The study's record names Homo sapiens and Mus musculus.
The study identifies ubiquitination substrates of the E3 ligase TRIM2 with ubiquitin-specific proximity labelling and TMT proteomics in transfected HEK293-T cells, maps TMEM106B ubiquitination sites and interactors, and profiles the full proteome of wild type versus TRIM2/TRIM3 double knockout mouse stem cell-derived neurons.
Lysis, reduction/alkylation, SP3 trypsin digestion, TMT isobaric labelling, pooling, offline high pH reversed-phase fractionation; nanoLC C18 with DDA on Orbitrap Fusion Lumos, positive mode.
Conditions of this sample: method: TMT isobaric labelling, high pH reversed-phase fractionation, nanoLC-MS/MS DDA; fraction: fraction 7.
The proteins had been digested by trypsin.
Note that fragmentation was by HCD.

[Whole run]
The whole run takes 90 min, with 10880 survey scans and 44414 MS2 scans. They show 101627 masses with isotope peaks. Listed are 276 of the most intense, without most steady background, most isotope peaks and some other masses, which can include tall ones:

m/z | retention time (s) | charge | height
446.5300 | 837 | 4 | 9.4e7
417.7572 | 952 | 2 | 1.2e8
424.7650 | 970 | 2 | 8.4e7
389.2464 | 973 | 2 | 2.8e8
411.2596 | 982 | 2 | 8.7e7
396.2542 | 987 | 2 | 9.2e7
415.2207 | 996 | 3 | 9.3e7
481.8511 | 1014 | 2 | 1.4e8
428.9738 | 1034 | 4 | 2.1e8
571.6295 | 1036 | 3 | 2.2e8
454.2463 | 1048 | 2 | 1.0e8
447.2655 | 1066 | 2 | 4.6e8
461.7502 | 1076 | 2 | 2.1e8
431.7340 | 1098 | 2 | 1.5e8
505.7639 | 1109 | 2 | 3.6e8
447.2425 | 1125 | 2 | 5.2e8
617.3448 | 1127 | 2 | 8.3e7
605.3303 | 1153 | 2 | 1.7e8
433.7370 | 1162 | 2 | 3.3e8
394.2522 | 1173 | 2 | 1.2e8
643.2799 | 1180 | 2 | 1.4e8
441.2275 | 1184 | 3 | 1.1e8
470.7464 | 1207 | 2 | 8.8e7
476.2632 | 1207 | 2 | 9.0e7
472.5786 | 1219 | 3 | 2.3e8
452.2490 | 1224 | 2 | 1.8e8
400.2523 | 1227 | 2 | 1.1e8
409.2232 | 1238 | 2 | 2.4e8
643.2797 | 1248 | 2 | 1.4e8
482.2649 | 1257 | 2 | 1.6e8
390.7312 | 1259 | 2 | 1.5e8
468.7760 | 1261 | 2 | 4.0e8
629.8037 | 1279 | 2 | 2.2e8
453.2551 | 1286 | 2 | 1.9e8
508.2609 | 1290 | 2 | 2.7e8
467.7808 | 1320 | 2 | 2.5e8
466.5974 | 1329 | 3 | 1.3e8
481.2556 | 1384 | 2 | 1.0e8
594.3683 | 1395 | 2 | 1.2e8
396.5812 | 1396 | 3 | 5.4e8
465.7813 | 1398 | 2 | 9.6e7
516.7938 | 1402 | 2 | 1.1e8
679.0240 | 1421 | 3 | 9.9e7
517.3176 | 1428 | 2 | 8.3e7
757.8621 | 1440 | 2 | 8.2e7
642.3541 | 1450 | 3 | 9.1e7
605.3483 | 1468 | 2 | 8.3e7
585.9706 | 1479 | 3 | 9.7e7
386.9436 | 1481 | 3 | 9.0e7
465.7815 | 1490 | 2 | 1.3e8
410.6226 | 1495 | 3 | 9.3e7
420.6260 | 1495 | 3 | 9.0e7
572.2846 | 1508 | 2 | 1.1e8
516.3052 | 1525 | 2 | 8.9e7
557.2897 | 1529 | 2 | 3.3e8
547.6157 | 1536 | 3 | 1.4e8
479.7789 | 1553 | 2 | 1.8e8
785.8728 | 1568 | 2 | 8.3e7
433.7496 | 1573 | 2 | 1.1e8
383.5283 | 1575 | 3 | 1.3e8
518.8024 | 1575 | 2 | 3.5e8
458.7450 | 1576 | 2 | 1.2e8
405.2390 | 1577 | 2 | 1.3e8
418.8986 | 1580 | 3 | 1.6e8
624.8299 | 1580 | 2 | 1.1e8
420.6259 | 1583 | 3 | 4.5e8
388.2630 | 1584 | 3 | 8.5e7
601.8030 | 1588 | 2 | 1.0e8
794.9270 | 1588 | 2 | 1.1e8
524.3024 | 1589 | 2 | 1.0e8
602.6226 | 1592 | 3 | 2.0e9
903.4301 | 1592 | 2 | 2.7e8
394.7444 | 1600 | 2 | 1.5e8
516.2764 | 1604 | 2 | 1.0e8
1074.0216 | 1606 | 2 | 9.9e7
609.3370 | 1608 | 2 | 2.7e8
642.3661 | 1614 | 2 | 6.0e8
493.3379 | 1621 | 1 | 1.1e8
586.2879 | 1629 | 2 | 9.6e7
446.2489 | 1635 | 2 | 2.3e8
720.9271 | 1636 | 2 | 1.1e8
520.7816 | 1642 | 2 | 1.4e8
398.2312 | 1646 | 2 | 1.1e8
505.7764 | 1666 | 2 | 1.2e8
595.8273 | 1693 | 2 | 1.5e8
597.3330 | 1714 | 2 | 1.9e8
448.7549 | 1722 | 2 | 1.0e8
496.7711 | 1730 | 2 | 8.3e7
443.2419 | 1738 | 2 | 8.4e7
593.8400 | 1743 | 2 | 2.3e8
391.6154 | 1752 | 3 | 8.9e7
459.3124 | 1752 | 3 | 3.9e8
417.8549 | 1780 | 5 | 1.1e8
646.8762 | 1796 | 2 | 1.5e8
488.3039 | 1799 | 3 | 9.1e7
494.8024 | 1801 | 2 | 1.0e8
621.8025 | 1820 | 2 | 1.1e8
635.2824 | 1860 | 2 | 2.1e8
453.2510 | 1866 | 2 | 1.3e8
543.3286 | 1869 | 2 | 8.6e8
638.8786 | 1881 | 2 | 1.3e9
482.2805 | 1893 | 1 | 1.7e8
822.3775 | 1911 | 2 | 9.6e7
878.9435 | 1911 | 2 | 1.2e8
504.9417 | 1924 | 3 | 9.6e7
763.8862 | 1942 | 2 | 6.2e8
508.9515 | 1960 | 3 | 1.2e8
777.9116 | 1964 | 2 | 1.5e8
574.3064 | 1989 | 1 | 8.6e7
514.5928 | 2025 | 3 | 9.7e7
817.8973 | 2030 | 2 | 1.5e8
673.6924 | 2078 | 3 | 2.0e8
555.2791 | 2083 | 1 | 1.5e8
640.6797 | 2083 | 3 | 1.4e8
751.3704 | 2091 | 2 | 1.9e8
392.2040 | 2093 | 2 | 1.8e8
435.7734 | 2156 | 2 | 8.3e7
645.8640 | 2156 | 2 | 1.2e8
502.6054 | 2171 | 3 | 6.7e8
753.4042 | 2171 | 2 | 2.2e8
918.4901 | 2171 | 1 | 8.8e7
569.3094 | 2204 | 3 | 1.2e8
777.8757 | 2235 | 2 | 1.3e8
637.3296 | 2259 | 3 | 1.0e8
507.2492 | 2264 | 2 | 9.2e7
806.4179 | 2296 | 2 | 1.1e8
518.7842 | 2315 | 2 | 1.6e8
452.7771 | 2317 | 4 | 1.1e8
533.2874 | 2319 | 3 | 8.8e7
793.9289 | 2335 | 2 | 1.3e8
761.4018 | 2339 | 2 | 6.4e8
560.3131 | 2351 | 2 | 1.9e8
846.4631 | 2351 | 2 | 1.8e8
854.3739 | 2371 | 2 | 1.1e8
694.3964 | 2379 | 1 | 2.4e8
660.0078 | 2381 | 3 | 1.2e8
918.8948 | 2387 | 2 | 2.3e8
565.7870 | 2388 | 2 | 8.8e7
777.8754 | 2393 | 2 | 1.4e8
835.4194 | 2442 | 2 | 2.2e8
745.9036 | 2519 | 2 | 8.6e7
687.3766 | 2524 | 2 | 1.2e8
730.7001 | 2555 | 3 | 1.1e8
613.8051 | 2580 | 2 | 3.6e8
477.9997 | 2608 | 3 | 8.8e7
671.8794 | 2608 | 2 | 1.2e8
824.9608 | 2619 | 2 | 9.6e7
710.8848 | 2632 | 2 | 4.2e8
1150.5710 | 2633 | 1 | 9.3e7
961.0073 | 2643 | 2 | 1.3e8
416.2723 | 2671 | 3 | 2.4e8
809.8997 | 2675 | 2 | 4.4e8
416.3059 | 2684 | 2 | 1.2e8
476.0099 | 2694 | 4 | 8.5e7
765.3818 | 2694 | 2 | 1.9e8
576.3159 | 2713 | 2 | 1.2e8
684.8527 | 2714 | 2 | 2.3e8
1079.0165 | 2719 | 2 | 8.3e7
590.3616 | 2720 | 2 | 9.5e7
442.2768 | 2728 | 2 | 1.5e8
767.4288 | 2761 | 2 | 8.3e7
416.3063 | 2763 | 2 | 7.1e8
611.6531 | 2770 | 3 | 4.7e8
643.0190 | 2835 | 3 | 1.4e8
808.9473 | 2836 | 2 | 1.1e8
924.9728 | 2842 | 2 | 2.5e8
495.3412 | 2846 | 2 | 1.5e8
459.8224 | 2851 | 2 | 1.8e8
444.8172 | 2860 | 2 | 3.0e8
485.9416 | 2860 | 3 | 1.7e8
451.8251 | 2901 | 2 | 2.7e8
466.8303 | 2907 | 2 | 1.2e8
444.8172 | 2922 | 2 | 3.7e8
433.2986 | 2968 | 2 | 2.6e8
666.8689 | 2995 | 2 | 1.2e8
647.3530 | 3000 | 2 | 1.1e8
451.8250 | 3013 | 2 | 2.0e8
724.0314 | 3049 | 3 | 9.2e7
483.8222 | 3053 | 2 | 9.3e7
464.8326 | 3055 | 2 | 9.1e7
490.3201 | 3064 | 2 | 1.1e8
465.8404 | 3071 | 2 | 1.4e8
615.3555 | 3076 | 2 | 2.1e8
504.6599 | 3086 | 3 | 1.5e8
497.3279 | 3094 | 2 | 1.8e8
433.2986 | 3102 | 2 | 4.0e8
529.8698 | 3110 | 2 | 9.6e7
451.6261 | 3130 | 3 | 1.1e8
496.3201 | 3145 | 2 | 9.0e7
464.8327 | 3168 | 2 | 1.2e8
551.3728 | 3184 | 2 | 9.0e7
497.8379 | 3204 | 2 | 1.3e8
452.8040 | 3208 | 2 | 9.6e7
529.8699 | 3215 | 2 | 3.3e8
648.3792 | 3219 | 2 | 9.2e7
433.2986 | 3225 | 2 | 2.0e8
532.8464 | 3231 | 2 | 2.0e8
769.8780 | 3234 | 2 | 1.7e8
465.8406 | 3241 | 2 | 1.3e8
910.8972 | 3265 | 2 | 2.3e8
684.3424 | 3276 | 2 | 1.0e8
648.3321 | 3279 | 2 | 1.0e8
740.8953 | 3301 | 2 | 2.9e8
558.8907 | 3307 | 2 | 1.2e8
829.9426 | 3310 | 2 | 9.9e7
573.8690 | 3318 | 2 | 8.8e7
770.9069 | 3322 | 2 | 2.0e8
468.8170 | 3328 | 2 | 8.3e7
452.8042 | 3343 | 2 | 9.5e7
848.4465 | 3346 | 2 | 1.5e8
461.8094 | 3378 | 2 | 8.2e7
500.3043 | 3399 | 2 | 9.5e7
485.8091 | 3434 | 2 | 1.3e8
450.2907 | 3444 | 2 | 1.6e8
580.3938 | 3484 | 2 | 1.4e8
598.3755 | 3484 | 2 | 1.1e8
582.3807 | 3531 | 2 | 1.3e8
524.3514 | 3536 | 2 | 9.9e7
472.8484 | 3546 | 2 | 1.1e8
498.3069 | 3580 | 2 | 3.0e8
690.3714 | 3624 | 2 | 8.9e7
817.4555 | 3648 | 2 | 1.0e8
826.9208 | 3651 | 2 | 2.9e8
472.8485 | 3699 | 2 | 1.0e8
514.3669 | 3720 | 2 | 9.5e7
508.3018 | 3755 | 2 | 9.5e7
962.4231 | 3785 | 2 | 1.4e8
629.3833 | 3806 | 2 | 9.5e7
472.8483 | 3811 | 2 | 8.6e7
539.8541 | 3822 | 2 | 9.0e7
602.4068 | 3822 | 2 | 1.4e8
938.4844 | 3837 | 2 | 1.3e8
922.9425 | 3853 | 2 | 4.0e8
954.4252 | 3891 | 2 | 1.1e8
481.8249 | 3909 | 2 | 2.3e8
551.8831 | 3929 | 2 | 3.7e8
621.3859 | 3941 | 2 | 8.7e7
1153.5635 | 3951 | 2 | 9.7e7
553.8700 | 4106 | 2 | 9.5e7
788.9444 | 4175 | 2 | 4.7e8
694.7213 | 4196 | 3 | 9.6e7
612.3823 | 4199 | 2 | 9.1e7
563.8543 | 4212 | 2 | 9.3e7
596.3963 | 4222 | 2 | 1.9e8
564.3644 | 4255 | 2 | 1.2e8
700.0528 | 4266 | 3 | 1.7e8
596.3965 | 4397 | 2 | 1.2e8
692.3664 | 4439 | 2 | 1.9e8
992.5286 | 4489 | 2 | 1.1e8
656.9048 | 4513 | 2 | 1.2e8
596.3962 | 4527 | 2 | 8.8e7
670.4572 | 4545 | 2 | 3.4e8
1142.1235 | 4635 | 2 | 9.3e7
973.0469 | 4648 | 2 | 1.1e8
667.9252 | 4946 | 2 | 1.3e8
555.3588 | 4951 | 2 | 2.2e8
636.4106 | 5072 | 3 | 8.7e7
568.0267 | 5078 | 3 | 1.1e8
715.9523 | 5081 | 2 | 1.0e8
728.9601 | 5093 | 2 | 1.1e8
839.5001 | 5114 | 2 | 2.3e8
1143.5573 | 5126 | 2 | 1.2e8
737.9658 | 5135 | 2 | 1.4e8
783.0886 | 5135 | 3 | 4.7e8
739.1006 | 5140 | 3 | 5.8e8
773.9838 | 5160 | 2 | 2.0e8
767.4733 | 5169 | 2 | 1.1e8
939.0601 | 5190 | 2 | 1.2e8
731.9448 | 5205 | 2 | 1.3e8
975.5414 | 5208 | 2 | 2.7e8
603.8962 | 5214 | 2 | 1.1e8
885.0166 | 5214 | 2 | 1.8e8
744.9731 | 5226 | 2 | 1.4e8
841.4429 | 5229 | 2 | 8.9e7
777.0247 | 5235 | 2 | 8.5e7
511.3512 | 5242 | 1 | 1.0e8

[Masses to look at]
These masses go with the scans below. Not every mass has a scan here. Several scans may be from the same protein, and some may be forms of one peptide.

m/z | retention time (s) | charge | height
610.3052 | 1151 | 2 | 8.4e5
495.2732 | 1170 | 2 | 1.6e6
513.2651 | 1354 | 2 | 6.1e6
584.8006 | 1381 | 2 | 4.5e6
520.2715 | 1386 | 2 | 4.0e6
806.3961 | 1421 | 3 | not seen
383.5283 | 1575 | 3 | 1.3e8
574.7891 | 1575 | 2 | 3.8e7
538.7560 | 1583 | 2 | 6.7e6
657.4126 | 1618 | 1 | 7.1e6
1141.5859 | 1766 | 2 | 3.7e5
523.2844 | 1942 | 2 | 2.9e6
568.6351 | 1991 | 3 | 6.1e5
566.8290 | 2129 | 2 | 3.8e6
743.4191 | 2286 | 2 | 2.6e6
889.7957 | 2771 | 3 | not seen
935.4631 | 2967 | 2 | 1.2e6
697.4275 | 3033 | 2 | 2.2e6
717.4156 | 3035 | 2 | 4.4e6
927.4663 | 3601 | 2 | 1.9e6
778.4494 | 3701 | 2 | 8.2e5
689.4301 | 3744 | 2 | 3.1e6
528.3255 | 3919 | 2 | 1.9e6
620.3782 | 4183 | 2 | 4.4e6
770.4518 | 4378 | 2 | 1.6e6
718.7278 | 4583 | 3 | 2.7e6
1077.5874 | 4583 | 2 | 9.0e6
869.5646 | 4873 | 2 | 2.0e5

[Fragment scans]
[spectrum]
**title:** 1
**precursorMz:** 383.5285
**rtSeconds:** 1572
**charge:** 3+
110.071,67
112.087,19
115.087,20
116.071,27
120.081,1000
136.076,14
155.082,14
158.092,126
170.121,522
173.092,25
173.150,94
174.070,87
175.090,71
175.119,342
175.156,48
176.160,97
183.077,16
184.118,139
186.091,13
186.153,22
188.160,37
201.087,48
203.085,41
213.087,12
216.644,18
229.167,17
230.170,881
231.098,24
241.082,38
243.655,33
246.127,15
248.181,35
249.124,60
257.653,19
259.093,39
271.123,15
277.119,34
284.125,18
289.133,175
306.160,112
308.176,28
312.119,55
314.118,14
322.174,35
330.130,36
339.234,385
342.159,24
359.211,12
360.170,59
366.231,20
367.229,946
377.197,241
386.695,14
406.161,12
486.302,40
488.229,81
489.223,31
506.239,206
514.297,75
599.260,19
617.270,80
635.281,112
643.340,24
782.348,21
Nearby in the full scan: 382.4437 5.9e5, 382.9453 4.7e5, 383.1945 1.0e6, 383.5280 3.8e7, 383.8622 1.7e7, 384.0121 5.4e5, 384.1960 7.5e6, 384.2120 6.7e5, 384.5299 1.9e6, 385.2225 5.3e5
Assigned peaks: {"110.071": "immonium H", "112.087": "immonium R-NH3", "120.081": "immonium F", "158.092": "y1-NH3", "173.092": "internal-EA-CO", "175.090": "internal-AM-CO", "175.119": "y1", "183.077": "internal-EA-H2O", "184.118": "b1^2", "201.087": "internal-EA", "203.085": "internal-AM", "230.170": "cleaved tag", "231.098": "internal-EE-CO", "241.082": "internal-EE-H2O", "249.124": "internal-FE-CO", "257.653": "b2^2", "259.093": "internal-EE", "277.119": "internal-FE", "289.133": "y2-NH3", "306.160": "y2", "312.119": "internal-EEA-H2O", "322.174": "b3^2", "330.130": "internal-EEA", "339.234": "a1", "360.170": "y3-NH3", "367.229": "b1", "377.197": "y3", "386.695": "b4^2", "406.161": "internal-FEE", "486.302": "a2", "488.229": "y4-H2O", "506.239": "y4", "514.297": "b2", "617.270": "y5-H2O", "635.281": "y5", "643.340": "b3", "782.348": "y6"}
Candidates: {"[TMT6plex]-HFEEAMR": "99%"}

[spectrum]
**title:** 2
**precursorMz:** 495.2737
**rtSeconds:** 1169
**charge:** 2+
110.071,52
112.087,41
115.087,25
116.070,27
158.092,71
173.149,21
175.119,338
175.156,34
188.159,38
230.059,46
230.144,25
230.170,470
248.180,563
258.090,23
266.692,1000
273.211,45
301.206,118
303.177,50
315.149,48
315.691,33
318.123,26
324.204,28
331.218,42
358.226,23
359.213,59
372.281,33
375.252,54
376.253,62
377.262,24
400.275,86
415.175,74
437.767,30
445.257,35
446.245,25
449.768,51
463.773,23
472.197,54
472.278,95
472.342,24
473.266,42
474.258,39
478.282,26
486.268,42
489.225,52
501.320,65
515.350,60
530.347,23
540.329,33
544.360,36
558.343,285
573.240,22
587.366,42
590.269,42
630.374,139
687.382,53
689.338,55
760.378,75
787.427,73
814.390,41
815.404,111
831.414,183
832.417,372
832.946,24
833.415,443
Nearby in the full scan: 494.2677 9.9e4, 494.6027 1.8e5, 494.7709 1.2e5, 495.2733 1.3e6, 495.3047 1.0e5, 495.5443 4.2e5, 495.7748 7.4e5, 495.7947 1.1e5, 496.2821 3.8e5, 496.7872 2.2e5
Assigned peaks: {"112.087": "immonium R-NH3", "158.092": "y1-NH3", "175.119": "y1", "230.170": "cleaved tag", "273.211": "a1", "301.206": "b1", "318.123": "y2-NH3", "372.281": "a2", "400.275": "b2", "415.175": "y3-NH3", "472.197": "y4-NH3", "486.268": "precursor-H2O^2", "489.225": "y4", "501.320": "b3", "530.347": "a4", "540.329": "b4-H2O", "558.343": "b4", "573.240": "y5-NH3", "590.269": "y5", "689.338": "y6"}
Candidates: {"[TMT6plex]-AVTGPC[Carbamidomethyl]R": "98%"}

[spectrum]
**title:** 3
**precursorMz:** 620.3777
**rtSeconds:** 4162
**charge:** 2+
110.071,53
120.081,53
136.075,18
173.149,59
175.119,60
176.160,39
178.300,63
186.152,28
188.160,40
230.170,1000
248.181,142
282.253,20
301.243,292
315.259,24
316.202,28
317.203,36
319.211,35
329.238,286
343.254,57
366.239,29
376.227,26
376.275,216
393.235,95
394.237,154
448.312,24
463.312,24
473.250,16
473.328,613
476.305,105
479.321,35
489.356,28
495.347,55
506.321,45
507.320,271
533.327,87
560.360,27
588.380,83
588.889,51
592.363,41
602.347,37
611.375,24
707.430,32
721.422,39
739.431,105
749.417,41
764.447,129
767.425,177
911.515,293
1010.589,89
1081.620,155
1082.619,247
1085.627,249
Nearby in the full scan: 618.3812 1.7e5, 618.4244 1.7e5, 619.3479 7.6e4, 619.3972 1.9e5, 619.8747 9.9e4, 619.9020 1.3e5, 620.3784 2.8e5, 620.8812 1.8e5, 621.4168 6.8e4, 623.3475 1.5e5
Assigned peaks: {"120.081": "immonium F", "230.170": "cleaved tag", "301.243": "a1", "329.238": "b1", "376.275": "y1", "448.312": "a2", "473.328": "y2", "476.305": "b2", "533.327": "b3", "602.347": "b4-H2O", "611.375": "precursor-H2O^2", "707.430": "y4", "739.431": "a5", "749.417": "b5-H2O", "764.447": "y5", "767.425": "b5", "911.515": "y6"}
Candidates: {"[TMT6plex]-VFGSFPK[TMT6plex]": "95%"}

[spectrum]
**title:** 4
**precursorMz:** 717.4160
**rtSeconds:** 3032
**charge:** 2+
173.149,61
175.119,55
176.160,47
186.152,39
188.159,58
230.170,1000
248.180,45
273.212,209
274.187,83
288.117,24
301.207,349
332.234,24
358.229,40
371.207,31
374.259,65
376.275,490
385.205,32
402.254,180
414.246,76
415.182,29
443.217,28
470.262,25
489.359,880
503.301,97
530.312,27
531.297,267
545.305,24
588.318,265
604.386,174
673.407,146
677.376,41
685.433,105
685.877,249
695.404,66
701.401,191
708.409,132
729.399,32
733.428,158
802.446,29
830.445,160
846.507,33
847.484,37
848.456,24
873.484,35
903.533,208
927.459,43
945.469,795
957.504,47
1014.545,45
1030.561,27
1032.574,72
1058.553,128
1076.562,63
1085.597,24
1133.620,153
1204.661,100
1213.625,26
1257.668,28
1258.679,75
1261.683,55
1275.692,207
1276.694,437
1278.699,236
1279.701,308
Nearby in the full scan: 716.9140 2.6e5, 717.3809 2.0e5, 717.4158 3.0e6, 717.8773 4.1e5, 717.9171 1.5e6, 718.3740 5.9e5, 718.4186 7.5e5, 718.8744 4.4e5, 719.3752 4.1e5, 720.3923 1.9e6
Assigned peaks: {"230.170": "cleaved tag", "273.212": "a1", "288.117": "internal-TEG", "301.207": "b1", "374.259": "a2", "376.275": "y1", "402.254": "b2", "415.182": "internal-GIED", "489.359": "y2", "503.301": "a3", "531.297": "b3", "588.318": "b4", "604.386": "y3", "673.407": "a5", "701.401": "b5", "708.409": "precursor-H2O^2", "733.428": "y4", "802.446": "a6", "830.445": "b6", "846.507": "y5", "903.533": "y6", "927.459": "b7-H2O", "945.469": "b7", "1030.561": "a8", "1032.574": "y7", "1058.553": "b8", "1133.620": "y8"}
Candidates: {"[TMT6plex]-ATEGIEDIK[TMT6plex]": "99%"}

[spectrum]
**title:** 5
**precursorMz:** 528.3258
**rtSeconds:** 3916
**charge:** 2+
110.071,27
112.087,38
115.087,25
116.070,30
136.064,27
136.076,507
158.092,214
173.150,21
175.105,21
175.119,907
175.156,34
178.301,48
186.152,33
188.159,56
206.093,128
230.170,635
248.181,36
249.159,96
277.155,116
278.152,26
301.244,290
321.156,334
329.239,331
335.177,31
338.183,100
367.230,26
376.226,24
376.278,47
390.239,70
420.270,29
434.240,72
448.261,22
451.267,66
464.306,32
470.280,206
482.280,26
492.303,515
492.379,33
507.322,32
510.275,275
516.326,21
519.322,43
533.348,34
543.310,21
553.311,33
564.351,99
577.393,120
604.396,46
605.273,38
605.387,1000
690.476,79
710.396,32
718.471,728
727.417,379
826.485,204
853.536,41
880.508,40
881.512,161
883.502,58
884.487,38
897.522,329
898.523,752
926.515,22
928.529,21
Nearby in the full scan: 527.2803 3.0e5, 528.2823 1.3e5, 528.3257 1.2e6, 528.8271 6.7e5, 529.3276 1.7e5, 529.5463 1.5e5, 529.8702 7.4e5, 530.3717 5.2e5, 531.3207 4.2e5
Assigned peaks: none made
Candidates: no peptide assigned

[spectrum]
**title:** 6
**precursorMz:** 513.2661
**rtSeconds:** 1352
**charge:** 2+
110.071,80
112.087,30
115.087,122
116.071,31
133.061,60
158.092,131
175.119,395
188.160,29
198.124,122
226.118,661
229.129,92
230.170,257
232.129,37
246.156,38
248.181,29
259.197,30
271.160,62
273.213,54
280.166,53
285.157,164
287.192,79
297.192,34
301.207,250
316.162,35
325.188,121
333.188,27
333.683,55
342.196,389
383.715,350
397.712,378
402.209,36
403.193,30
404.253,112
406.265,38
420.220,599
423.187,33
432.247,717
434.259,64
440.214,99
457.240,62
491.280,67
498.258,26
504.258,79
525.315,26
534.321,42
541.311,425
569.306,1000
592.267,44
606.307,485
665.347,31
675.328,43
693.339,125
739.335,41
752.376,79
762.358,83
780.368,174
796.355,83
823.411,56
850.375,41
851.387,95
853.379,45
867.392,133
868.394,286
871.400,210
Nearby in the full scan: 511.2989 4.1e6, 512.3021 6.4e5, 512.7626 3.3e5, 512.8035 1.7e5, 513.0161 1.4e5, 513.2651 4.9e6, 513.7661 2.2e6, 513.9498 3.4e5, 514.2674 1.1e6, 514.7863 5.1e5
Assigned peaks: {"112.087": "immonium R-NH3", "158.092": "y1-NH3", "175.119": "y1", "229.129": "y2-NH3", "230.170": "cleaved tag", "246.156": "y2", "259.197": "a1", "287.192": "b1", "316.162": "y3-NH3", "333.188": "y3", "402.209": "y4-H2O", "403.193": "y4-NH3", "406.265": "a2", "420.220": "y4", "434.259": "b2", "491.280": "b3", "504.258": "precursor-H2O^2", "592.267": "y6", "606.307": "b4", "665.347": "a5", "675.328": "b5-H2O", "693.339": "b5", "739.335": "y7", "752.376": "a6", "762.358": "b6-H2O", "780.368": "b6"}
Candidates: {"[TMT6plex]-GFGDSSAR": "99%"}

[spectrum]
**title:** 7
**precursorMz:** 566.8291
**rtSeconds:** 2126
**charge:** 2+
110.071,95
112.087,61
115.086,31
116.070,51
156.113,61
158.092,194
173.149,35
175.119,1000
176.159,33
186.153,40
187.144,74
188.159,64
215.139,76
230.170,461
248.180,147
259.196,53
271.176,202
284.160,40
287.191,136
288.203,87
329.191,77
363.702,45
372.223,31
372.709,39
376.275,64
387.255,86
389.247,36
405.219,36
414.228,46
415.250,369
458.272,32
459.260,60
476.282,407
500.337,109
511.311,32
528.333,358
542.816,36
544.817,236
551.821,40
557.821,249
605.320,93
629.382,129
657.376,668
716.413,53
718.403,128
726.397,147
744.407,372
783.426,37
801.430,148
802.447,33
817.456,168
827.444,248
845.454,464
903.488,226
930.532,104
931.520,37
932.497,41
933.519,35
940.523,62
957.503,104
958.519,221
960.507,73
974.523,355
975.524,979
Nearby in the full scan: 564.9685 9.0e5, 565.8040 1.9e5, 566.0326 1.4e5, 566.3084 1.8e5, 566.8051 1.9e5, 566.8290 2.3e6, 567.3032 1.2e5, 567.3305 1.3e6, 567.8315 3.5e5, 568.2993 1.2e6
Assigned peaks: {"112.087": "immonium R-NH3", "158.092": "y1-NH3", "175.119": "y1", "187.144": "internal-TL-CO", "215.139": "internal-TL", "230.170": "cleaved tag", "259.196": "a1", "271.176": "y2-NH3", "287.191": "b1", "288.203": "y2", "372.223": "y3-NH3", "387.255": "a2", "389.247": "y3", "415.250": "b2", "458.272": "y4-H2O", "459.260": "y4-NH3", "476.282": "y4", "500.337": "a3", "511.311": "b3-NH3", "528.333": "b3", "557.821": "precursor-H2O^2", "605.320": "y5", "629.382": "a4", "657.376": "b4", "716.413": "a5", "718.403": "y6", "726.397": "b5-H2O", "744.407": "b5", "817.456": "a6", "827.444": "b6-H2O", "845.454": "b6", "940.523": "b7-H2O"}
Candidates: {"[TMT6plex]-GQLESTLR": "99%"}

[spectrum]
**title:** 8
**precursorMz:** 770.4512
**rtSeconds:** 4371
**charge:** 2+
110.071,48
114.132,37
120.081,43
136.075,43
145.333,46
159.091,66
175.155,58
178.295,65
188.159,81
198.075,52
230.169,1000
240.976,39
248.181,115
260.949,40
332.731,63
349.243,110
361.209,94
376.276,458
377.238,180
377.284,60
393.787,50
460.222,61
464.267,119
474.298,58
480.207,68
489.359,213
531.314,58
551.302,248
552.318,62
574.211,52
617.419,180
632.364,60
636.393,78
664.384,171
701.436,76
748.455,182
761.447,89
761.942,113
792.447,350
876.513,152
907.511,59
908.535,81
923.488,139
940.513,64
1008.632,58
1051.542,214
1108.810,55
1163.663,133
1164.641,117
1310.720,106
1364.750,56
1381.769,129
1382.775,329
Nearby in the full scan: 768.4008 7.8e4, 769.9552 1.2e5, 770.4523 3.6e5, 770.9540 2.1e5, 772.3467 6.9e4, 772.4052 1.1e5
Assigned peaks: {"120.081": "immonium F", "230.169": "cleaved tag", "349.243": "a1", "376.276": "y1", "377.238": "b1", "460.222": "internal-SIQM", "464.267": "b2", "489.359": "y2", "551.302": "b3", "617.419": "y3", "636.393": "a4", "664.384": "b4", "748.455": "y4", "761.447": "precursor-H2O^2", "761.942": "precursor-NH3^2", "792.447": "b5", "876.513": "y5", "923.488": "b6", "1051.542": "b7", "1163.663": "y8", "1164.641": "b8"}
Candidates: {"[TMT6plex]-FSSIQMQLK[TMT6plex]": "99%"}

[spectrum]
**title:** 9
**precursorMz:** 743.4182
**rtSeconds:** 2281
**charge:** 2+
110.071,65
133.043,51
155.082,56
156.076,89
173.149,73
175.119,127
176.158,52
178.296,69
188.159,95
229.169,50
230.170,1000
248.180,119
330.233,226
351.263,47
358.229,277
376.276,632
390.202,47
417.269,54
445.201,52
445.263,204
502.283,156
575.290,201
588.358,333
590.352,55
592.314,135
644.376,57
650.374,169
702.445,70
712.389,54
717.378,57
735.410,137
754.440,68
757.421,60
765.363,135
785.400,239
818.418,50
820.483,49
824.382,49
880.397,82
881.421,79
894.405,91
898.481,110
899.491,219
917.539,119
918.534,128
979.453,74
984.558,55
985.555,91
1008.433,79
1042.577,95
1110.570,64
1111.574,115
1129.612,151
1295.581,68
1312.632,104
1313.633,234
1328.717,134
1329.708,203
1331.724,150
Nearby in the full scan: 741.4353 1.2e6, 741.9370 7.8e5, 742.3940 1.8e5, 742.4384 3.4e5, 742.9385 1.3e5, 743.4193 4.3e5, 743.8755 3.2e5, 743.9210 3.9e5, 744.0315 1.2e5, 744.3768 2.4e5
Assigned peaks: {"230.170": "cleaved tag", "330.233": "a1", "358.229": "b1", "376.276": "y1", "417.269": "a2", "445.263": "b2", "502.283": "b3", "588.358": "y3", "785.400": "b6", "898.481": "b7", "984.558": "y7", "1110.570": "b9", "1111.574": "y9-NH3"}
Candidates: {"[TMT6plex]-QSGPGELPDK[TMT6plex]": "98%"}

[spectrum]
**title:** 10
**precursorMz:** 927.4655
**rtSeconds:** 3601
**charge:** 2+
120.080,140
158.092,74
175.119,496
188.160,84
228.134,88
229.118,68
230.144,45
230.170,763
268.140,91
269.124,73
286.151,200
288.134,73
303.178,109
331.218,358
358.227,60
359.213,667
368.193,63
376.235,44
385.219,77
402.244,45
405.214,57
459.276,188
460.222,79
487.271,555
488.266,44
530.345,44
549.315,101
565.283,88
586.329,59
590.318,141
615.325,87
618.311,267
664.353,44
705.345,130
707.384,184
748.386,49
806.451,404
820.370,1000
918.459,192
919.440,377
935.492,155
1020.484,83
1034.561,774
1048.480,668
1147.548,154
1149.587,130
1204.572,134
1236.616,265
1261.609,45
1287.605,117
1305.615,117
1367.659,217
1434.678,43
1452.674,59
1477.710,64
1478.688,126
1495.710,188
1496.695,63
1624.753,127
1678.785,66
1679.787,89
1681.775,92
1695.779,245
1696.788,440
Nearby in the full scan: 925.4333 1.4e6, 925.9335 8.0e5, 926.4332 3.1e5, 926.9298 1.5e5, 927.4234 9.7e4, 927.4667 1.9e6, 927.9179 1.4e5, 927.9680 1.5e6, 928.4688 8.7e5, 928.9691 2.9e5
Assigned peaks: {"120.080": "immonium F", "158.092": "y1-NH3", "175.119": "y1", "228.134": "internal-VQ", "229.118": "internal-VE", "230.170": "cleaved tag", "286.151": "y2-NH3", "303.178": "y2", "331.218": "a1", "359.213": "b1", "385.219": "y3-NH3", "402.244": "y3", "405.214": "internal-VGTF", "459.276": "a2", "487.271": "b2", "549.315": "y4", "590.318": "a3", "618.311": "b3", "705.345": "b4", "707.384": "y6", "806.451": "y7", "820.370": "b5", "918.459": "precursor-H2O^2", "919.440": "b6", "935.492": "y8", "1020.484": "a7", "1034.561": "y9", "1048.480": "b7", "1147.548": "b8", "1149.587": "y10", "1204.572": "b9", "1236.616": "y11", "1287.605": "b10-H2O", "1305.615": "b10", "1367.659": "y12", "1434.678": "b11-H2O", "1452.674": "b11", "1477.710": "y13-H2O", "1478.688": "y13-NH3", "1495.710": "y13"}
Candidates: {"[TMT6plex]-EQMSDVEVGTFVQR": "99%"}

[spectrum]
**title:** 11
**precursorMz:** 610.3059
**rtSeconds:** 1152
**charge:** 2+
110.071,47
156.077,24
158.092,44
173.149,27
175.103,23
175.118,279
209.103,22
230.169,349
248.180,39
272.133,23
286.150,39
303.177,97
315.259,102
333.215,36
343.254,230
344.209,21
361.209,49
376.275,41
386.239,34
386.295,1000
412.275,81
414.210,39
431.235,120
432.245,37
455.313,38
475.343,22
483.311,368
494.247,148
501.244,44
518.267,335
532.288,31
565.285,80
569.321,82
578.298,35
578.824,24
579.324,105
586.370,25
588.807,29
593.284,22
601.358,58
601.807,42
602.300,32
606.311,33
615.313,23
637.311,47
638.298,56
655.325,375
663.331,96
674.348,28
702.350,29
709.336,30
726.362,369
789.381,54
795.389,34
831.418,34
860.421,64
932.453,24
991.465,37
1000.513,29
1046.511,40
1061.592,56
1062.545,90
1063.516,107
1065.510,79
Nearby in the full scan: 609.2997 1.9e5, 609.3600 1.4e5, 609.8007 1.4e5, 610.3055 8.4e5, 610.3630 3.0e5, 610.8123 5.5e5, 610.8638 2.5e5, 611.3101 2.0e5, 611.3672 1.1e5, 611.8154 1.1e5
Assigned peaks: {"110.071": "immonium H", "158.092": "y1-NH3", "175.118": "y1", "209.103": "internal-AH", "230.169": "cleaved tag", "286.150": "y2-NH3", "303.177": "y2", "315.259": "a1", "343.254": "b1", "414.210": "y3-NH3", "431.235": "y3", "494.247": "b2", "501.244": "y4-NH3", "518.267": "y4", "565.285": "b3", "637.311": "y5-H2O", "638.298": "y5-NH3", "655.325": "y5", "674.348": "a4", "702.350": "b4", "709.336": "y6-NH3", "726.362": "y6", "789.381": "b5"}
Candidates: {"[TMT6plex]-LC[Trioxidation]AHSQQR": "90%"}

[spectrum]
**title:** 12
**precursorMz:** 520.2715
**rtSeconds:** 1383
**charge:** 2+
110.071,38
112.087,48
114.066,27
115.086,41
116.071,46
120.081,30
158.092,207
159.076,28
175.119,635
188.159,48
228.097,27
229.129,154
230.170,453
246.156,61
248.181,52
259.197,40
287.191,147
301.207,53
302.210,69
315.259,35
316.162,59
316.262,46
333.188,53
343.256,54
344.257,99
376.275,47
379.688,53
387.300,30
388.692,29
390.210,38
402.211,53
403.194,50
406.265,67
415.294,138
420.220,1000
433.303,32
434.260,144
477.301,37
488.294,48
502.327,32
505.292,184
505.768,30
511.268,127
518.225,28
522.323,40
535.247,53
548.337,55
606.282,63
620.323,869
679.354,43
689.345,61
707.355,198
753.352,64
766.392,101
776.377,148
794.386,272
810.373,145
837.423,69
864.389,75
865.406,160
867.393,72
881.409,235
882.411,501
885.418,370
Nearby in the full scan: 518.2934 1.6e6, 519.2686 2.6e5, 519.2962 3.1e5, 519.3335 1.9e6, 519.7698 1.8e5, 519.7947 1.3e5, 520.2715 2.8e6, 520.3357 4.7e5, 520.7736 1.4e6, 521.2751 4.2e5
Assigned peaks: {"112.087": "immonium R-NH3", "120.081": "immonium F", "158.092": "y1-NH3", "159.076": "internal-SA", "175.119": "y1", "229.129": "y2-NH3", "230.170": "cleaved tag", "246.156": "y2", "259.197": "a1", "287.191": "b1", "316.162": "y3-NH3", "333.188": "y3", "402.211": "y4-H2O", "403.194": "y4-NH3", "406.265": "a2", "420.220": "y4", "434.260": "b2", "477.301": "a3", "505.292": "b3", "511.268": "precursor-H2O^2", "518.225": "y5-NH3", "535.247": "y5", "606.282": "y6", "620.323": "b4", "689.345": "b5-H2O", "707.355": "b5", "753.352": "y7", "766.392": "a6", "776.377": "b6-H2O", "794.386": "b6"}
Candidates: {"[TMT6plex]-GFADSSAR": "99%"}

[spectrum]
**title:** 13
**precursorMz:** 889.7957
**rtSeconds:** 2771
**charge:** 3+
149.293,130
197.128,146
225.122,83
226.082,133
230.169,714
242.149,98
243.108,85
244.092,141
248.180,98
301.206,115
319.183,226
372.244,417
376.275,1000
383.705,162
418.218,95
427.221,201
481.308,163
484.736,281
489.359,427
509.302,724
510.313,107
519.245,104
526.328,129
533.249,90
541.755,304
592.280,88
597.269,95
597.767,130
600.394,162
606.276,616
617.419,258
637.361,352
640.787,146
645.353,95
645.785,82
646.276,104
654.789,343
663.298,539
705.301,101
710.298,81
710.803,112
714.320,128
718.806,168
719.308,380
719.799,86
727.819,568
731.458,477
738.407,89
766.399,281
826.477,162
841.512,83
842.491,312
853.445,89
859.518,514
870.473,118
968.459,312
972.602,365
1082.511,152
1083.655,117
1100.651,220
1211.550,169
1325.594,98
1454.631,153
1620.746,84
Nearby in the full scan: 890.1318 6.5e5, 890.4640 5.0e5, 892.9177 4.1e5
Assigned peaks: {"226.082": "internal-NE-H2O", "230.169": "cleaved tag", "242.149": "internal-IQ", "243.108": "internal-QN", "244.092": "internal-NE", "301.206": "b1", "319.183": "b4^2", "372.244": "b2", "376.275": "y1", "383.705": "b5^2", "418.218": "b6-H2O^2", "427.221": "b6^2", "481.308": "a3", "484.736": "b7^2", "489.359": "y2", "509.302": "b3", "541.755": "b8^2", "597.269": "b9-H2O^2", "597.767": "b9-NH3^2", "600.394": "y3-NH3", "606.276": "b9^2", "617.419": "y3", "637.361": "b4", "654.789": "b10-NH3^2", "663.298": "b10^2", "719.308": "b11-NH3^2", "727.819": "b11^2", "731.458": "y4", "738.407": "a5", "766.399": "b5", "842.491": "y5-NH3", "859.518": "y5", "968.459": "b7", "972.602": "y6", "1082.511": "b8", "1100.651": "y7", "1211.550": "b9", "1325.594": "b10", "1454.631": "b11"}
Candidates: {"[TMT6plex]-AAHQESDNENEIQIQNQLK[TMT6plex]": "99%"}

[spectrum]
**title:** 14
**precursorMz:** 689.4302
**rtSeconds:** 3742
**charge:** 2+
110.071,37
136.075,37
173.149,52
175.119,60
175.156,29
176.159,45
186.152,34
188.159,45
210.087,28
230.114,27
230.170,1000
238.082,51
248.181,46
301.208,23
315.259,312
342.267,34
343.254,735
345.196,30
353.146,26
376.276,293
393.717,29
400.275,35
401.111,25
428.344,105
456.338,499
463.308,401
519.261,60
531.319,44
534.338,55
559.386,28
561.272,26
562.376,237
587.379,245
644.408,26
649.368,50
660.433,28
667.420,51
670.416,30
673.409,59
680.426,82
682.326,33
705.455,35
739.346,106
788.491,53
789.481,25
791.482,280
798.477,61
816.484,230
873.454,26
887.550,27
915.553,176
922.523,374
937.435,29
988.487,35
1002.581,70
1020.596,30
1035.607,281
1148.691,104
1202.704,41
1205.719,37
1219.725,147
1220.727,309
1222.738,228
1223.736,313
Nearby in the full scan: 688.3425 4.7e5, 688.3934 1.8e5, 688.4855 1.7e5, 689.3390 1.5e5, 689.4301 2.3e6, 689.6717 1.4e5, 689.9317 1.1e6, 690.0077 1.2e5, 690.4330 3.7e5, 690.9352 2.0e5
Assigned peaks: {"230.114": "internal-TQ", "230.170": "cleaved tag", "315.259": "a1", "343.254": "b1", "376.276": "y1", "428.344": "a2", "456.338": "b2", "463.308": "y2", "559.386": "a3", "562.376": "y3", "587.379": "b3", "670.416": "b4-H2O", "673.409": "y4-NH3", "680.426": "precursor-H2O^2", "788.491": "a5", "791.482": "y5", "798.477": "b5-H2O", "816.484": "b5", "915.553": "b6", "922.523": "y6", "1002.581": "b7", "1035.607": "y7"}
Candidates: {"[TMT6plex]-LIMTQVSK[TMT6plex]": "99%"}

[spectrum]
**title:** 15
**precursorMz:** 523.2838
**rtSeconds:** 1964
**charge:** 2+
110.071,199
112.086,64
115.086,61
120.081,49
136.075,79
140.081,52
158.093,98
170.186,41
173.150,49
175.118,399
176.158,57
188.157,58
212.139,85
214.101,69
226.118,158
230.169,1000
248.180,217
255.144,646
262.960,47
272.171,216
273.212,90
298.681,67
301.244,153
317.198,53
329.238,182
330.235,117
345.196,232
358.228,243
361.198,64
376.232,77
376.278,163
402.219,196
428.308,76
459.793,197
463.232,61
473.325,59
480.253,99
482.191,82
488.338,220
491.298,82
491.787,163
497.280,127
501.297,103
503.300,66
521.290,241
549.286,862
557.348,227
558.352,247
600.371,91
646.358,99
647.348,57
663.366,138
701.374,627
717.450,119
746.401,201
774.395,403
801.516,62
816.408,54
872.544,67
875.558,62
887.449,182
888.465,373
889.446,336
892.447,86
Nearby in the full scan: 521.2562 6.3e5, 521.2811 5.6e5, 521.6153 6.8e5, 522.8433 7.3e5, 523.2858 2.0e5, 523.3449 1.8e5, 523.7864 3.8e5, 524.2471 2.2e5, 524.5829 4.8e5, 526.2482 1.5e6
Assigned peaks: {"112.086": "immonium R-NH3", "120.081": "immonium F", "158.093": "y1-NH3", "175.118": "y1", "230.169": "cleaved tag", "255.144": "y2-NH3", "272.171": "y2", "317.198": "a1", "345.196": "b1", "402.219": "b2", "480.253": "y4-NH3", "497.280": "y4", "521.290": "a3", "549.286": "b3", "701.374": "y6", "746.401": "a5", "774.395": "b5"}
Candidates: {"[TMT6plex]-DGFPQPR": "90%"}

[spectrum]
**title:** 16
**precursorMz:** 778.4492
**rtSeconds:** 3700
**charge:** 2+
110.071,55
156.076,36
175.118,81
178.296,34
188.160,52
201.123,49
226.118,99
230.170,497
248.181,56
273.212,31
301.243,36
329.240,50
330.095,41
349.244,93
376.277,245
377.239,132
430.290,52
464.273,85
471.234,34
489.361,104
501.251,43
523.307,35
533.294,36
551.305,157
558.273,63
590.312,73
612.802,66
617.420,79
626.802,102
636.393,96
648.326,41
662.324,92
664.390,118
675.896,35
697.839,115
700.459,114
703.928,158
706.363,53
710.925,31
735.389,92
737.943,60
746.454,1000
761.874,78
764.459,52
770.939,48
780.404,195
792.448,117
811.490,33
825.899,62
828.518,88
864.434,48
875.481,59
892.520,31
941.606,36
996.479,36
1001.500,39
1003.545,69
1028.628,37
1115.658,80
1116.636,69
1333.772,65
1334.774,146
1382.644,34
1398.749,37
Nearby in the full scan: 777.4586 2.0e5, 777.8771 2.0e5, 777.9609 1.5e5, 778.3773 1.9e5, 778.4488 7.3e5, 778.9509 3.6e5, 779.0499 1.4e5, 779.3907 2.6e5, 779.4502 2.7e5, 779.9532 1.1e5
Compared with scan 8, the neutral mass is about 16.00 Da heavier. Recurring here: scan 8's b1, b2, b3, b4, b5, y1, y2 and y3. Shifted by that mass: scan 8's y4 to 764.459, y5 to 892.520.
Assigned peaks: {"230.170": "cleaved tag", "349.244": "a1", "376.277": "y1", "377.239": "b1", "464.273": "b2", "489.361": "y2", "523.307": "a3", "533.294": "b3-H2O", "551.305": "b3", "617.420": "y3", "636.393": "a4", "664.390": "b4", "700.459": "y4-CH4SO", "746.454": "precursor-CH4SO^2", "764.459": "y4", "792.448": "b5", "828.518": "y5-CH4SO", "875.481": "y5-NH3", "892.520": "y5", "941.606": "y6-CH4SO", "1003.545": "b7-CH4SO", "1028.628": "y7-CH4SO", "1116.636": "b8-CH4SO"}
Candidates: {"[TMT6plex]-FSSIQM[Oxidation]QLK[TMT6plex]": "99%"}

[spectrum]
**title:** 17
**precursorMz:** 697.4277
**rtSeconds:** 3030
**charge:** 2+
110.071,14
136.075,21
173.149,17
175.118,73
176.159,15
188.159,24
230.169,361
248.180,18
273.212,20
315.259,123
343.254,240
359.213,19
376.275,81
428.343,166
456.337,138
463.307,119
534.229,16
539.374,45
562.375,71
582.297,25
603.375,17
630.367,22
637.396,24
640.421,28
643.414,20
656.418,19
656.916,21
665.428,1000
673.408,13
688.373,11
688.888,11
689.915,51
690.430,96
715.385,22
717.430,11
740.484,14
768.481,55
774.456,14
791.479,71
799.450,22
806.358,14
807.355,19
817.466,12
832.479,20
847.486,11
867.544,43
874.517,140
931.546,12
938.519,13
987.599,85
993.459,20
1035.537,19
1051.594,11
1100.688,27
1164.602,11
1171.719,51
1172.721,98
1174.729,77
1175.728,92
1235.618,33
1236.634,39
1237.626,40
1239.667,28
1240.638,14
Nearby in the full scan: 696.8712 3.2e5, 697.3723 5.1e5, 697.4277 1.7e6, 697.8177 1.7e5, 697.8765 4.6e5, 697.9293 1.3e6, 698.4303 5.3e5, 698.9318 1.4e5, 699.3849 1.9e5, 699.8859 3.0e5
Against scan 14, the neutral mass is about 15.99 Da heavier. Recurring here: scan 14's b1, b2, y1, y2, y3 and y5. Shifted by that mass: that scan's b3 to 603.375, b5 to 832.479, b6 to 931.546, y6 to 938.519, y7 to 1051.594.
Assigned peaks: {"230.169": "cleaved tag", "315.259": "a1", "343.254": "b1", "376.275": "y1", "428.343": "a2", "456.337": "b2", "463.307": "y2", "539.374": "b3-CH4SO", "562.375": "y3", "603.375": "b3", "640.421": "b4-CH4SO", "665.428": "precursor-CH4SO^2", "673.408": "y4-NH3", "690.430": "y4", "768.481": "b5-CH4SO", "774.456": "y5-NH3", "791.479": "y5", "832.479": "b5", "867.544": "b6-CH4SO", "874.517": "y6-CH4SO", "931.546": "b6", "938.519": "y6", "987.599": "y7-CH4SO", "1051.594": "y7"}
Candidates: {"[TMT6plex]-LIM[Oxidation]TQVSK[TMT6plex]": "99%"}

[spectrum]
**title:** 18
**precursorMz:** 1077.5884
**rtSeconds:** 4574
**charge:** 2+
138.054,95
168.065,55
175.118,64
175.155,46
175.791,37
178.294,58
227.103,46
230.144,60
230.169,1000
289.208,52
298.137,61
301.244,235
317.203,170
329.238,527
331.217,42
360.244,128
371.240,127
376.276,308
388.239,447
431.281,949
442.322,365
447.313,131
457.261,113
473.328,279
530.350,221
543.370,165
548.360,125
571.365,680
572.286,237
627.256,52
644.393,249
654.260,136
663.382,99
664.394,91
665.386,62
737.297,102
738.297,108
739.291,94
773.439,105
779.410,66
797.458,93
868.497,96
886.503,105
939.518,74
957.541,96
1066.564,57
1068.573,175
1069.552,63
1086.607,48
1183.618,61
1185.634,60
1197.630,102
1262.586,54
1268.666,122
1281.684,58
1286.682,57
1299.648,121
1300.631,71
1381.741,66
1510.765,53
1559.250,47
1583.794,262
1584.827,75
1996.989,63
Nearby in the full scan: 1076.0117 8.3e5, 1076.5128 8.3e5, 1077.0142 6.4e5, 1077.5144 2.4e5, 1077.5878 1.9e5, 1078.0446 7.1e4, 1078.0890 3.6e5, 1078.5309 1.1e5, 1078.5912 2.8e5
Assigned peaks: {"227.103": "internal-EP", "230.169": "cleaved tag", "298.137": "internal-PEA", "301.244": "a1", "329.238": "b1", "376.276": "y1", "442.322": "b2", "473.328": "y2", "530.350": "y3", "543.370": "a3", "571.365": "b3", "644.393": "y4", "773.439": "y5", "797.458": "b5", "868.497": "b6", "886.503": "y6", "939.518": "b7", "957.541": "y7", "1068.573": "b8", "1086.607": "y8", "1197.630": "b9", "1268.666": "b10", "1286.682": "y10", "1381.741": "b11", "1510.765": "b12", "1583.794": "y13"}
Candidates: {"[TMT6plex]-VLEPEAAEEALENGPK[TMT6plex]": "99%"}

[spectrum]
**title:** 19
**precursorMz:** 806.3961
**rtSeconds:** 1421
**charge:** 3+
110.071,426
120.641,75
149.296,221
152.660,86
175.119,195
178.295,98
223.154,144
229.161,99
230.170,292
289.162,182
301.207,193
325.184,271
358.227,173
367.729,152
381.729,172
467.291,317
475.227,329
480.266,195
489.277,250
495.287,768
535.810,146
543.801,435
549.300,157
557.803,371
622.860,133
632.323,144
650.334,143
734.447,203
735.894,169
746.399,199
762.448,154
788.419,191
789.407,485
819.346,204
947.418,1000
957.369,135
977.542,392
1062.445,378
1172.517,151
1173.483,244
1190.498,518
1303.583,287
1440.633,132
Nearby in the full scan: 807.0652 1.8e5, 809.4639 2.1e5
Assigned peaks: {"110.071": "immonium H", "175.119": "y1", "230.170": "cleaved tag", "289.162": "y3", "301.207": "b1", "325.184": "b5^2", "358.227": "b2", "381.729": "b6^2", "467.291": "a3", "475.227": "y5", "480.266": "b8-H2O^2", "489.277": "b8^2", "495.287": "b3", "557.803": "b9^2", "734.447": "a6", "735.894": "b12^2", "762.448": "b6", "819.346": "y9", "947.418": "y11", "977.542": "b8", "1062.445": "y12", "1173.483": "y13-NH3", "1190.498": "y13", "1303.583": "y14", "1440.633": "y15"}
Candidates: {"[TMT6plex]-AGHPGLSQHLQDGAGGTEGEGGR": "99%"}

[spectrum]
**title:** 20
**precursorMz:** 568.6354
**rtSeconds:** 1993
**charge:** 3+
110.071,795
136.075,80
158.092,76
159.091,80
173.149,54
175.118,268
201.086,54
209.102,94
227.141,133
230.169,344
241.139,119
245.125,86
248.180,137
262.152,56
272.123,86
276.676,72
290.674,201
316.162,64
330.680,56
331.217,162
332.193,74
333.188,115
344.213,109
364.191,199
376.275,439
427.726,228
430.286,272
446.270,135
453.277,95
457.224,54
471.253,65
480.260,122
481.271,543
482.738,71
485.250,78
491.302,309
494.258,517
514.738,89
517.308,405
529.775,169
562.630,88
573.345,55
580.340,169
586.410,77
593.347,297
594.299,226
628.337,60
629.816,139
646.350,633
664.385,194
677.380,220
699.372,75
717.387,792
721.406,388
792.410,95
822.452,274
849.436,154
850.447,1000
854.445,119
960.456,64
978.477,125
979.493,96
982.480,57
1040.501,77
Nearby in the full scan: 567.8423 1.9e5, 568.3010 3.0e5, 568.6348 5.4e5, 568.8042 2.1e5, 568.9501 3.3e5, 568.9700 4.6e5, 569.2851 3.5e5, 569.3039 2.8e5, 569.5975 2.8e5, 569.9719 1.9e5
Assigned peaks: {"110.071": "immonium H", "136.075": "immonium Y", "158.092": "y1-NH3", "175.118": "y1", "201.086": "internal-AE", "209.102": "internal-HA", "230.169": "cleaved tag", "245.125": "y2-NH3", "262.152": "y2", "272.123": "internal-AEA", "316.162": "y3-NH3", "331.217": "b1", "333.188": "y3", "427.726": "y8^2", "430.286": "b2", "446.270": "y4", "485.250": "b7-H2O^2", "494.258": "b7^2", "517.308": "y5", "529.775": "b8^2", "562.630": "precursor-H2O^3", "593.347": "b3", "594.299": "b9^2", "628.337": "y6-H2O", "629.816": "b10^2", "646.350": "y6", "664.385": "b4", "699.372": "y7-H2O", "717.387": "y7", "721.406": "b5", "822.452": "a6", "850.447": "b6", "854.445": "y8", "1040.501": "y10"}
Candidates: {"[TMT6plex]-TVYAGEHAEAIASR": "99%"}

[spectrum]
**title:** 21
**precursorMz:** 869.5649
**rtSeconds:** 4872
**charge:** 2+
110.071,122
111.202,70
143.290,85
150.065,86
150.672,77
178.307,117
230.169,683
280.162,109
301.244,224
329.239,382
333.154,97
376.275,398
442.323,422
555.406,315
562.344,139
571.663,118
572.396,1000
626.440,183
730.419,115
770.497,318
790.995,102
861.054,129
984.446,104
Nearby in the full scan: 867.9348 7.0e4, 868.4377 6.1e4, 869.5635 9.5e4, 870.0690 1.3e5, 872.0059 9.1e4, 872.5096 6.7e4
Assigned peaks: {"230.169": "cleaved tag", "301.244": "a1", "329.239": "b1", "376.275": "y1", "442.323": "b2", "555.406": "b3", "572.396": "y3", "626.440": "b4", "770.497": "b6", "861.054": "precursor-NH3^2"}
Candidates: {"[TMT6plex]-VLIASGVPTVPVK[TMT6plex]": "99%"}

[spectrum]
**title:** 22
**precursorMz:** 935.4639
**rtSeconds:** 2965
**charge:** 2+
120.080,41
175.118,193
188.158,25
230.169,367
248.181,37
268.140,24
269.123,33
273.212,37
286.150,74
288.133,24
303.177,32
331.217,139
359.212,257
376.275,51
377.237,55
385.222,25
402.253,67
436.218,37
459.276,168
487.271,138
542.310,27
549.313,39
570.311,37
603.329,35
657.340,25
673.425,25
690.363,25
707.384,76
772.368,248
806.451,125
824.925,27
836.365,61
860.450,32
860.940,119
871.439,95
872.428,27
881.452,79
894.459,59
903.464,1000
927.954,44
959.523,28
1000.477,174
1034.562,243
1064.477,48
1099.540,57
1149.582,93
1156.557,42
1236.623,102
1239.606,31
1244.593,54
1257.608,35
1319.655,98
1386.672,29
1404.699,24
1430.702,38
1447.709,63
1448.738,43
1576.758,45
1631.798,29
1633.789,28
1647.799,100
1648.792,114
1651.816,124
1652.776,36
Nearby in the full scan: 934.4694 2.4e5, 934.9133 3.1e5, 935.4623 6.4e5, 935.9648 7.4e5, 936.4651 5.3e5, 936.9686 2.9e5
Against scan 10, this peptide measures about 16.00 Da heavier. Recurring here: scan 10's y1, y2, y4, y6, y7, y9, y10 and y11. Moved by the same mass: scan 10's b5 to 836.365, b7 to 1064.477.
Assigned peaks: {"120.080": "immonium F", "175.118": "y1", "230.169": "cleaved tag", "286.150": "y2-NH3", "303.177": "y2", "331.217": "a1", "359.212": "b1", "385.222": "y3-NH3", "459.276": "a2", "487.271": "b2", "549.313": "y4", "570.311": "b3-CH4SO", "657.340": "b4-CH4SO", "690.363": "y6-NH3", "707.384": "y6", "772.368": "b5-CH4SO", "806.451": "y7", "836.365": "b5", "871.439": "b6-CH4SO", "903.464": "precursor-CH4SO^2", "1000.477": "b7-CH4SO", "1034.562": "y9", "1064.477": "b7", "1099.540": "b8-CH4SO", "1149.582": "y10", "1236.623": "y11", "1257.608": "b10-CH4SO", "1319.655": "y12-CH4SO", "1447.709": "y13-CH4SO"}
Candidates: {"[TMT6plex]-EQM[Oxidation]SDVEVGTFVQR": "99%"}

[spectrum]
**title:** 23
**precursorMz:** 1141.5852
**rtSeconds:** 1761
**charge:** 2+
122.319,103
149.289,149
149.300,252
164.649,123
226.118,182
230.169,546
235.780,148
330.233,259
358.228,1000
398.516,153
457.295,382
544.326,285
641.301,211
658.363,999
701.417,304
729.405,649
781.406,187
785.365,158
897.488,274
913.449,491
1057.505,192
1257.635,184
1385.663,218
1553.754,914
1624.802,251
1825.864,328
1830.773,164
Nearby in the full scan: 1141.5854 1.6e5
Assigned peaks: {"226.118": "internal-PQ", "230.169": "cleaved tag", "330.233": "a1", "358.228": "b1", "457.295": "b2", "544.326": "b3", "641.301": "y6-NH3", "658.363": "b4", "729.405": "b5", "897.488": "b7", "913.449": "y9", "1057.505": "y11", "1257.635": "y13", "1385.663": "y15", "1553.754": "y17", "1624.802": "y18", "1825.864": "y20"}
Candidates: {"[TMT6plex]-QVSNAPAGATVGSPASPQGSNR": "90%"}

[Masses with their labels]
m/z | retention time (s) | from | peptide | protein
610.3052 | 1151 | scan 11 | [TMT6plex]-LC[Trioxidation]AHSQQR | Gpc3
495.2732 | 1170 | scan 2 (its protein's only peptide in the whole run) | [TMT6plex]-AVTGPC[Carbamidomethyl]R | Spint2 (rests on one peptide)
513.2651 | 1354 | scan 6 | [TMT6plex]-GFGDSSAR | Znf48
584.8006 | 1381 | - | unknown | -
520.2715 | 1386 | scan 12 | [TMT6plex]-GFADSSAR | Znf48
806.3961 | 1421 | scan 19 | [TMT6plex]-AGHPGLSQHLQDGAGGTEGEGGR | Pbx1
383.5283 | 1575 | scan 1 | [TMT6plex]-HFEEAMR | Vcp
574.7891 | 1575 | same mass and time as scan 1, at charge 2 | [TMT6plex]-HFEEAMR | Vcp
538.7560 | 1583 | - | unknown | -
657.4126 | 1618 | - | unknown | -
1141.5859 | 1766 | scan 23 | [TMT6plex]-QVSNAPAGATVGSPASPQGSNR | Dtx4
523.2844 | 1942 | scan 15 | [TMT6plex]-DGFPQPR | Zmym4
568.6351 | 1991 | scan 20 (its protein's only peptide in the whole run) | [TMT6plex]-TVYAGEHAEAIASR | SPTBN4 (rests on one peptide)
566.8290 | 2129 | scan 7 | [TMT6plex]-GQLESTLR | Rabep1
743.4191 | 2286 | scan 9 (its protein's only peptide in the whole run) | [TMT6plex]-QSGPGELPDK[TMT6plex] | Pcdha10 (or a close relative) (rests on one peptide)
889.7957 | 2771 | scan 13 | [TMT6plex]-AAHQESDNENEIQIQNQLK[TMT6plex] | Zmym4
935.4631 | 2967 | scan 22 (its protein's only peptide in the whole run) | [TMT6plex]-EQM[Oxidation]SDVEVGTFVQR | Echdc2 (rests on one peptide)
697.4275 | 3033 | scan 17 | [TMT6plex]-LIM[Oxidation]TQVSK[TMT6plex] | Gpc3
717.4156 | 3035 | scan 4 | [TMT6plex]-ATEGIEDIK[TMT6plex] | Zmym4
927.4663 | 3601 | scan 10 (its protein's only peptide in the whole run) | [TMT6plex]-EQMSDVEVGTFVQR | Echdc2 (rests on one peptide)
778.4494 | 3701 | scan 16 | [TMT6plex]-FSSIQM[Oxidation]QLK[TMT6plex] | Pbx1 (or a close relative)
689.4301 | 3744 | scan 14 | [TMT6plex]-LIMTQVSK[TMT6plex] | Gpc3
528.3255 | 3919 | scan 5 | unknown | -
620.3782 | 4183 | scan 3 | [TMT6plex]-VFGSFPK[TMT6plex] | Gpc3
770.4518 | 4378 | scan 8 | [TMT6plex]-FSSIQMQLK[TMT6plex] | Pbx1 (or a close relative)
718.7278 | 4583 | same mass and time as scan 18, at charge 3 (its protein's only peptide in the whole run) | [TMT6plex]-VLEPEAAEEALENGPK[TMT6plex] | Acbd3 (rests on one peptide)
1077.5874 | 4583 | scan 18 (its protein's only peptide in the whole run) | [TMT6plex]-VLEPEAAEEALENGPK[TMT6plex] | Acbd3 (rests on one peptide)
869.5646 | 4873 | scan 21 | [TMT6plex]-VLIASGVPTVPVK[TMT6plex] | Dtx4

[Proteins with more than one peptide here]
- Scans 3, 11, 14 and 17: 3 peptides of Glypican-3 (Gpc3, Q8CFZ4). These scans cover residues 206-220 and 347-354 of its 579 residues.
- Scans 4, 13 and 15: 3 peptides of Zinc finger MYM-type protein 4 (Zmym4, A2A791). These scans cover residues 116-134, 1027-1035 and 1169-1175 of its 1549 residues.
- Scans 6 and 12: 2 peptides of Zinc finger protein 48 (Znf48, Q3US17). These scans cover residues 119-126 and 310-317 of its 591 residues.
- Scans 8, 16 and 19: 2 peptides of Pre-B-cell leukemia transcription factor 1 (Pbx1, P41778). These scans cover residues 17-39 and 208-216 of its 430 residues. 1 of the peptides could also come from a close relative.
- Scans 21 and 23: 2 peptides of E3 ubiquitin-protein ligase DTX4 (Dtx4, Q6PDK8). These scans cover residues 258-279 and 304-316 of its 616 residues.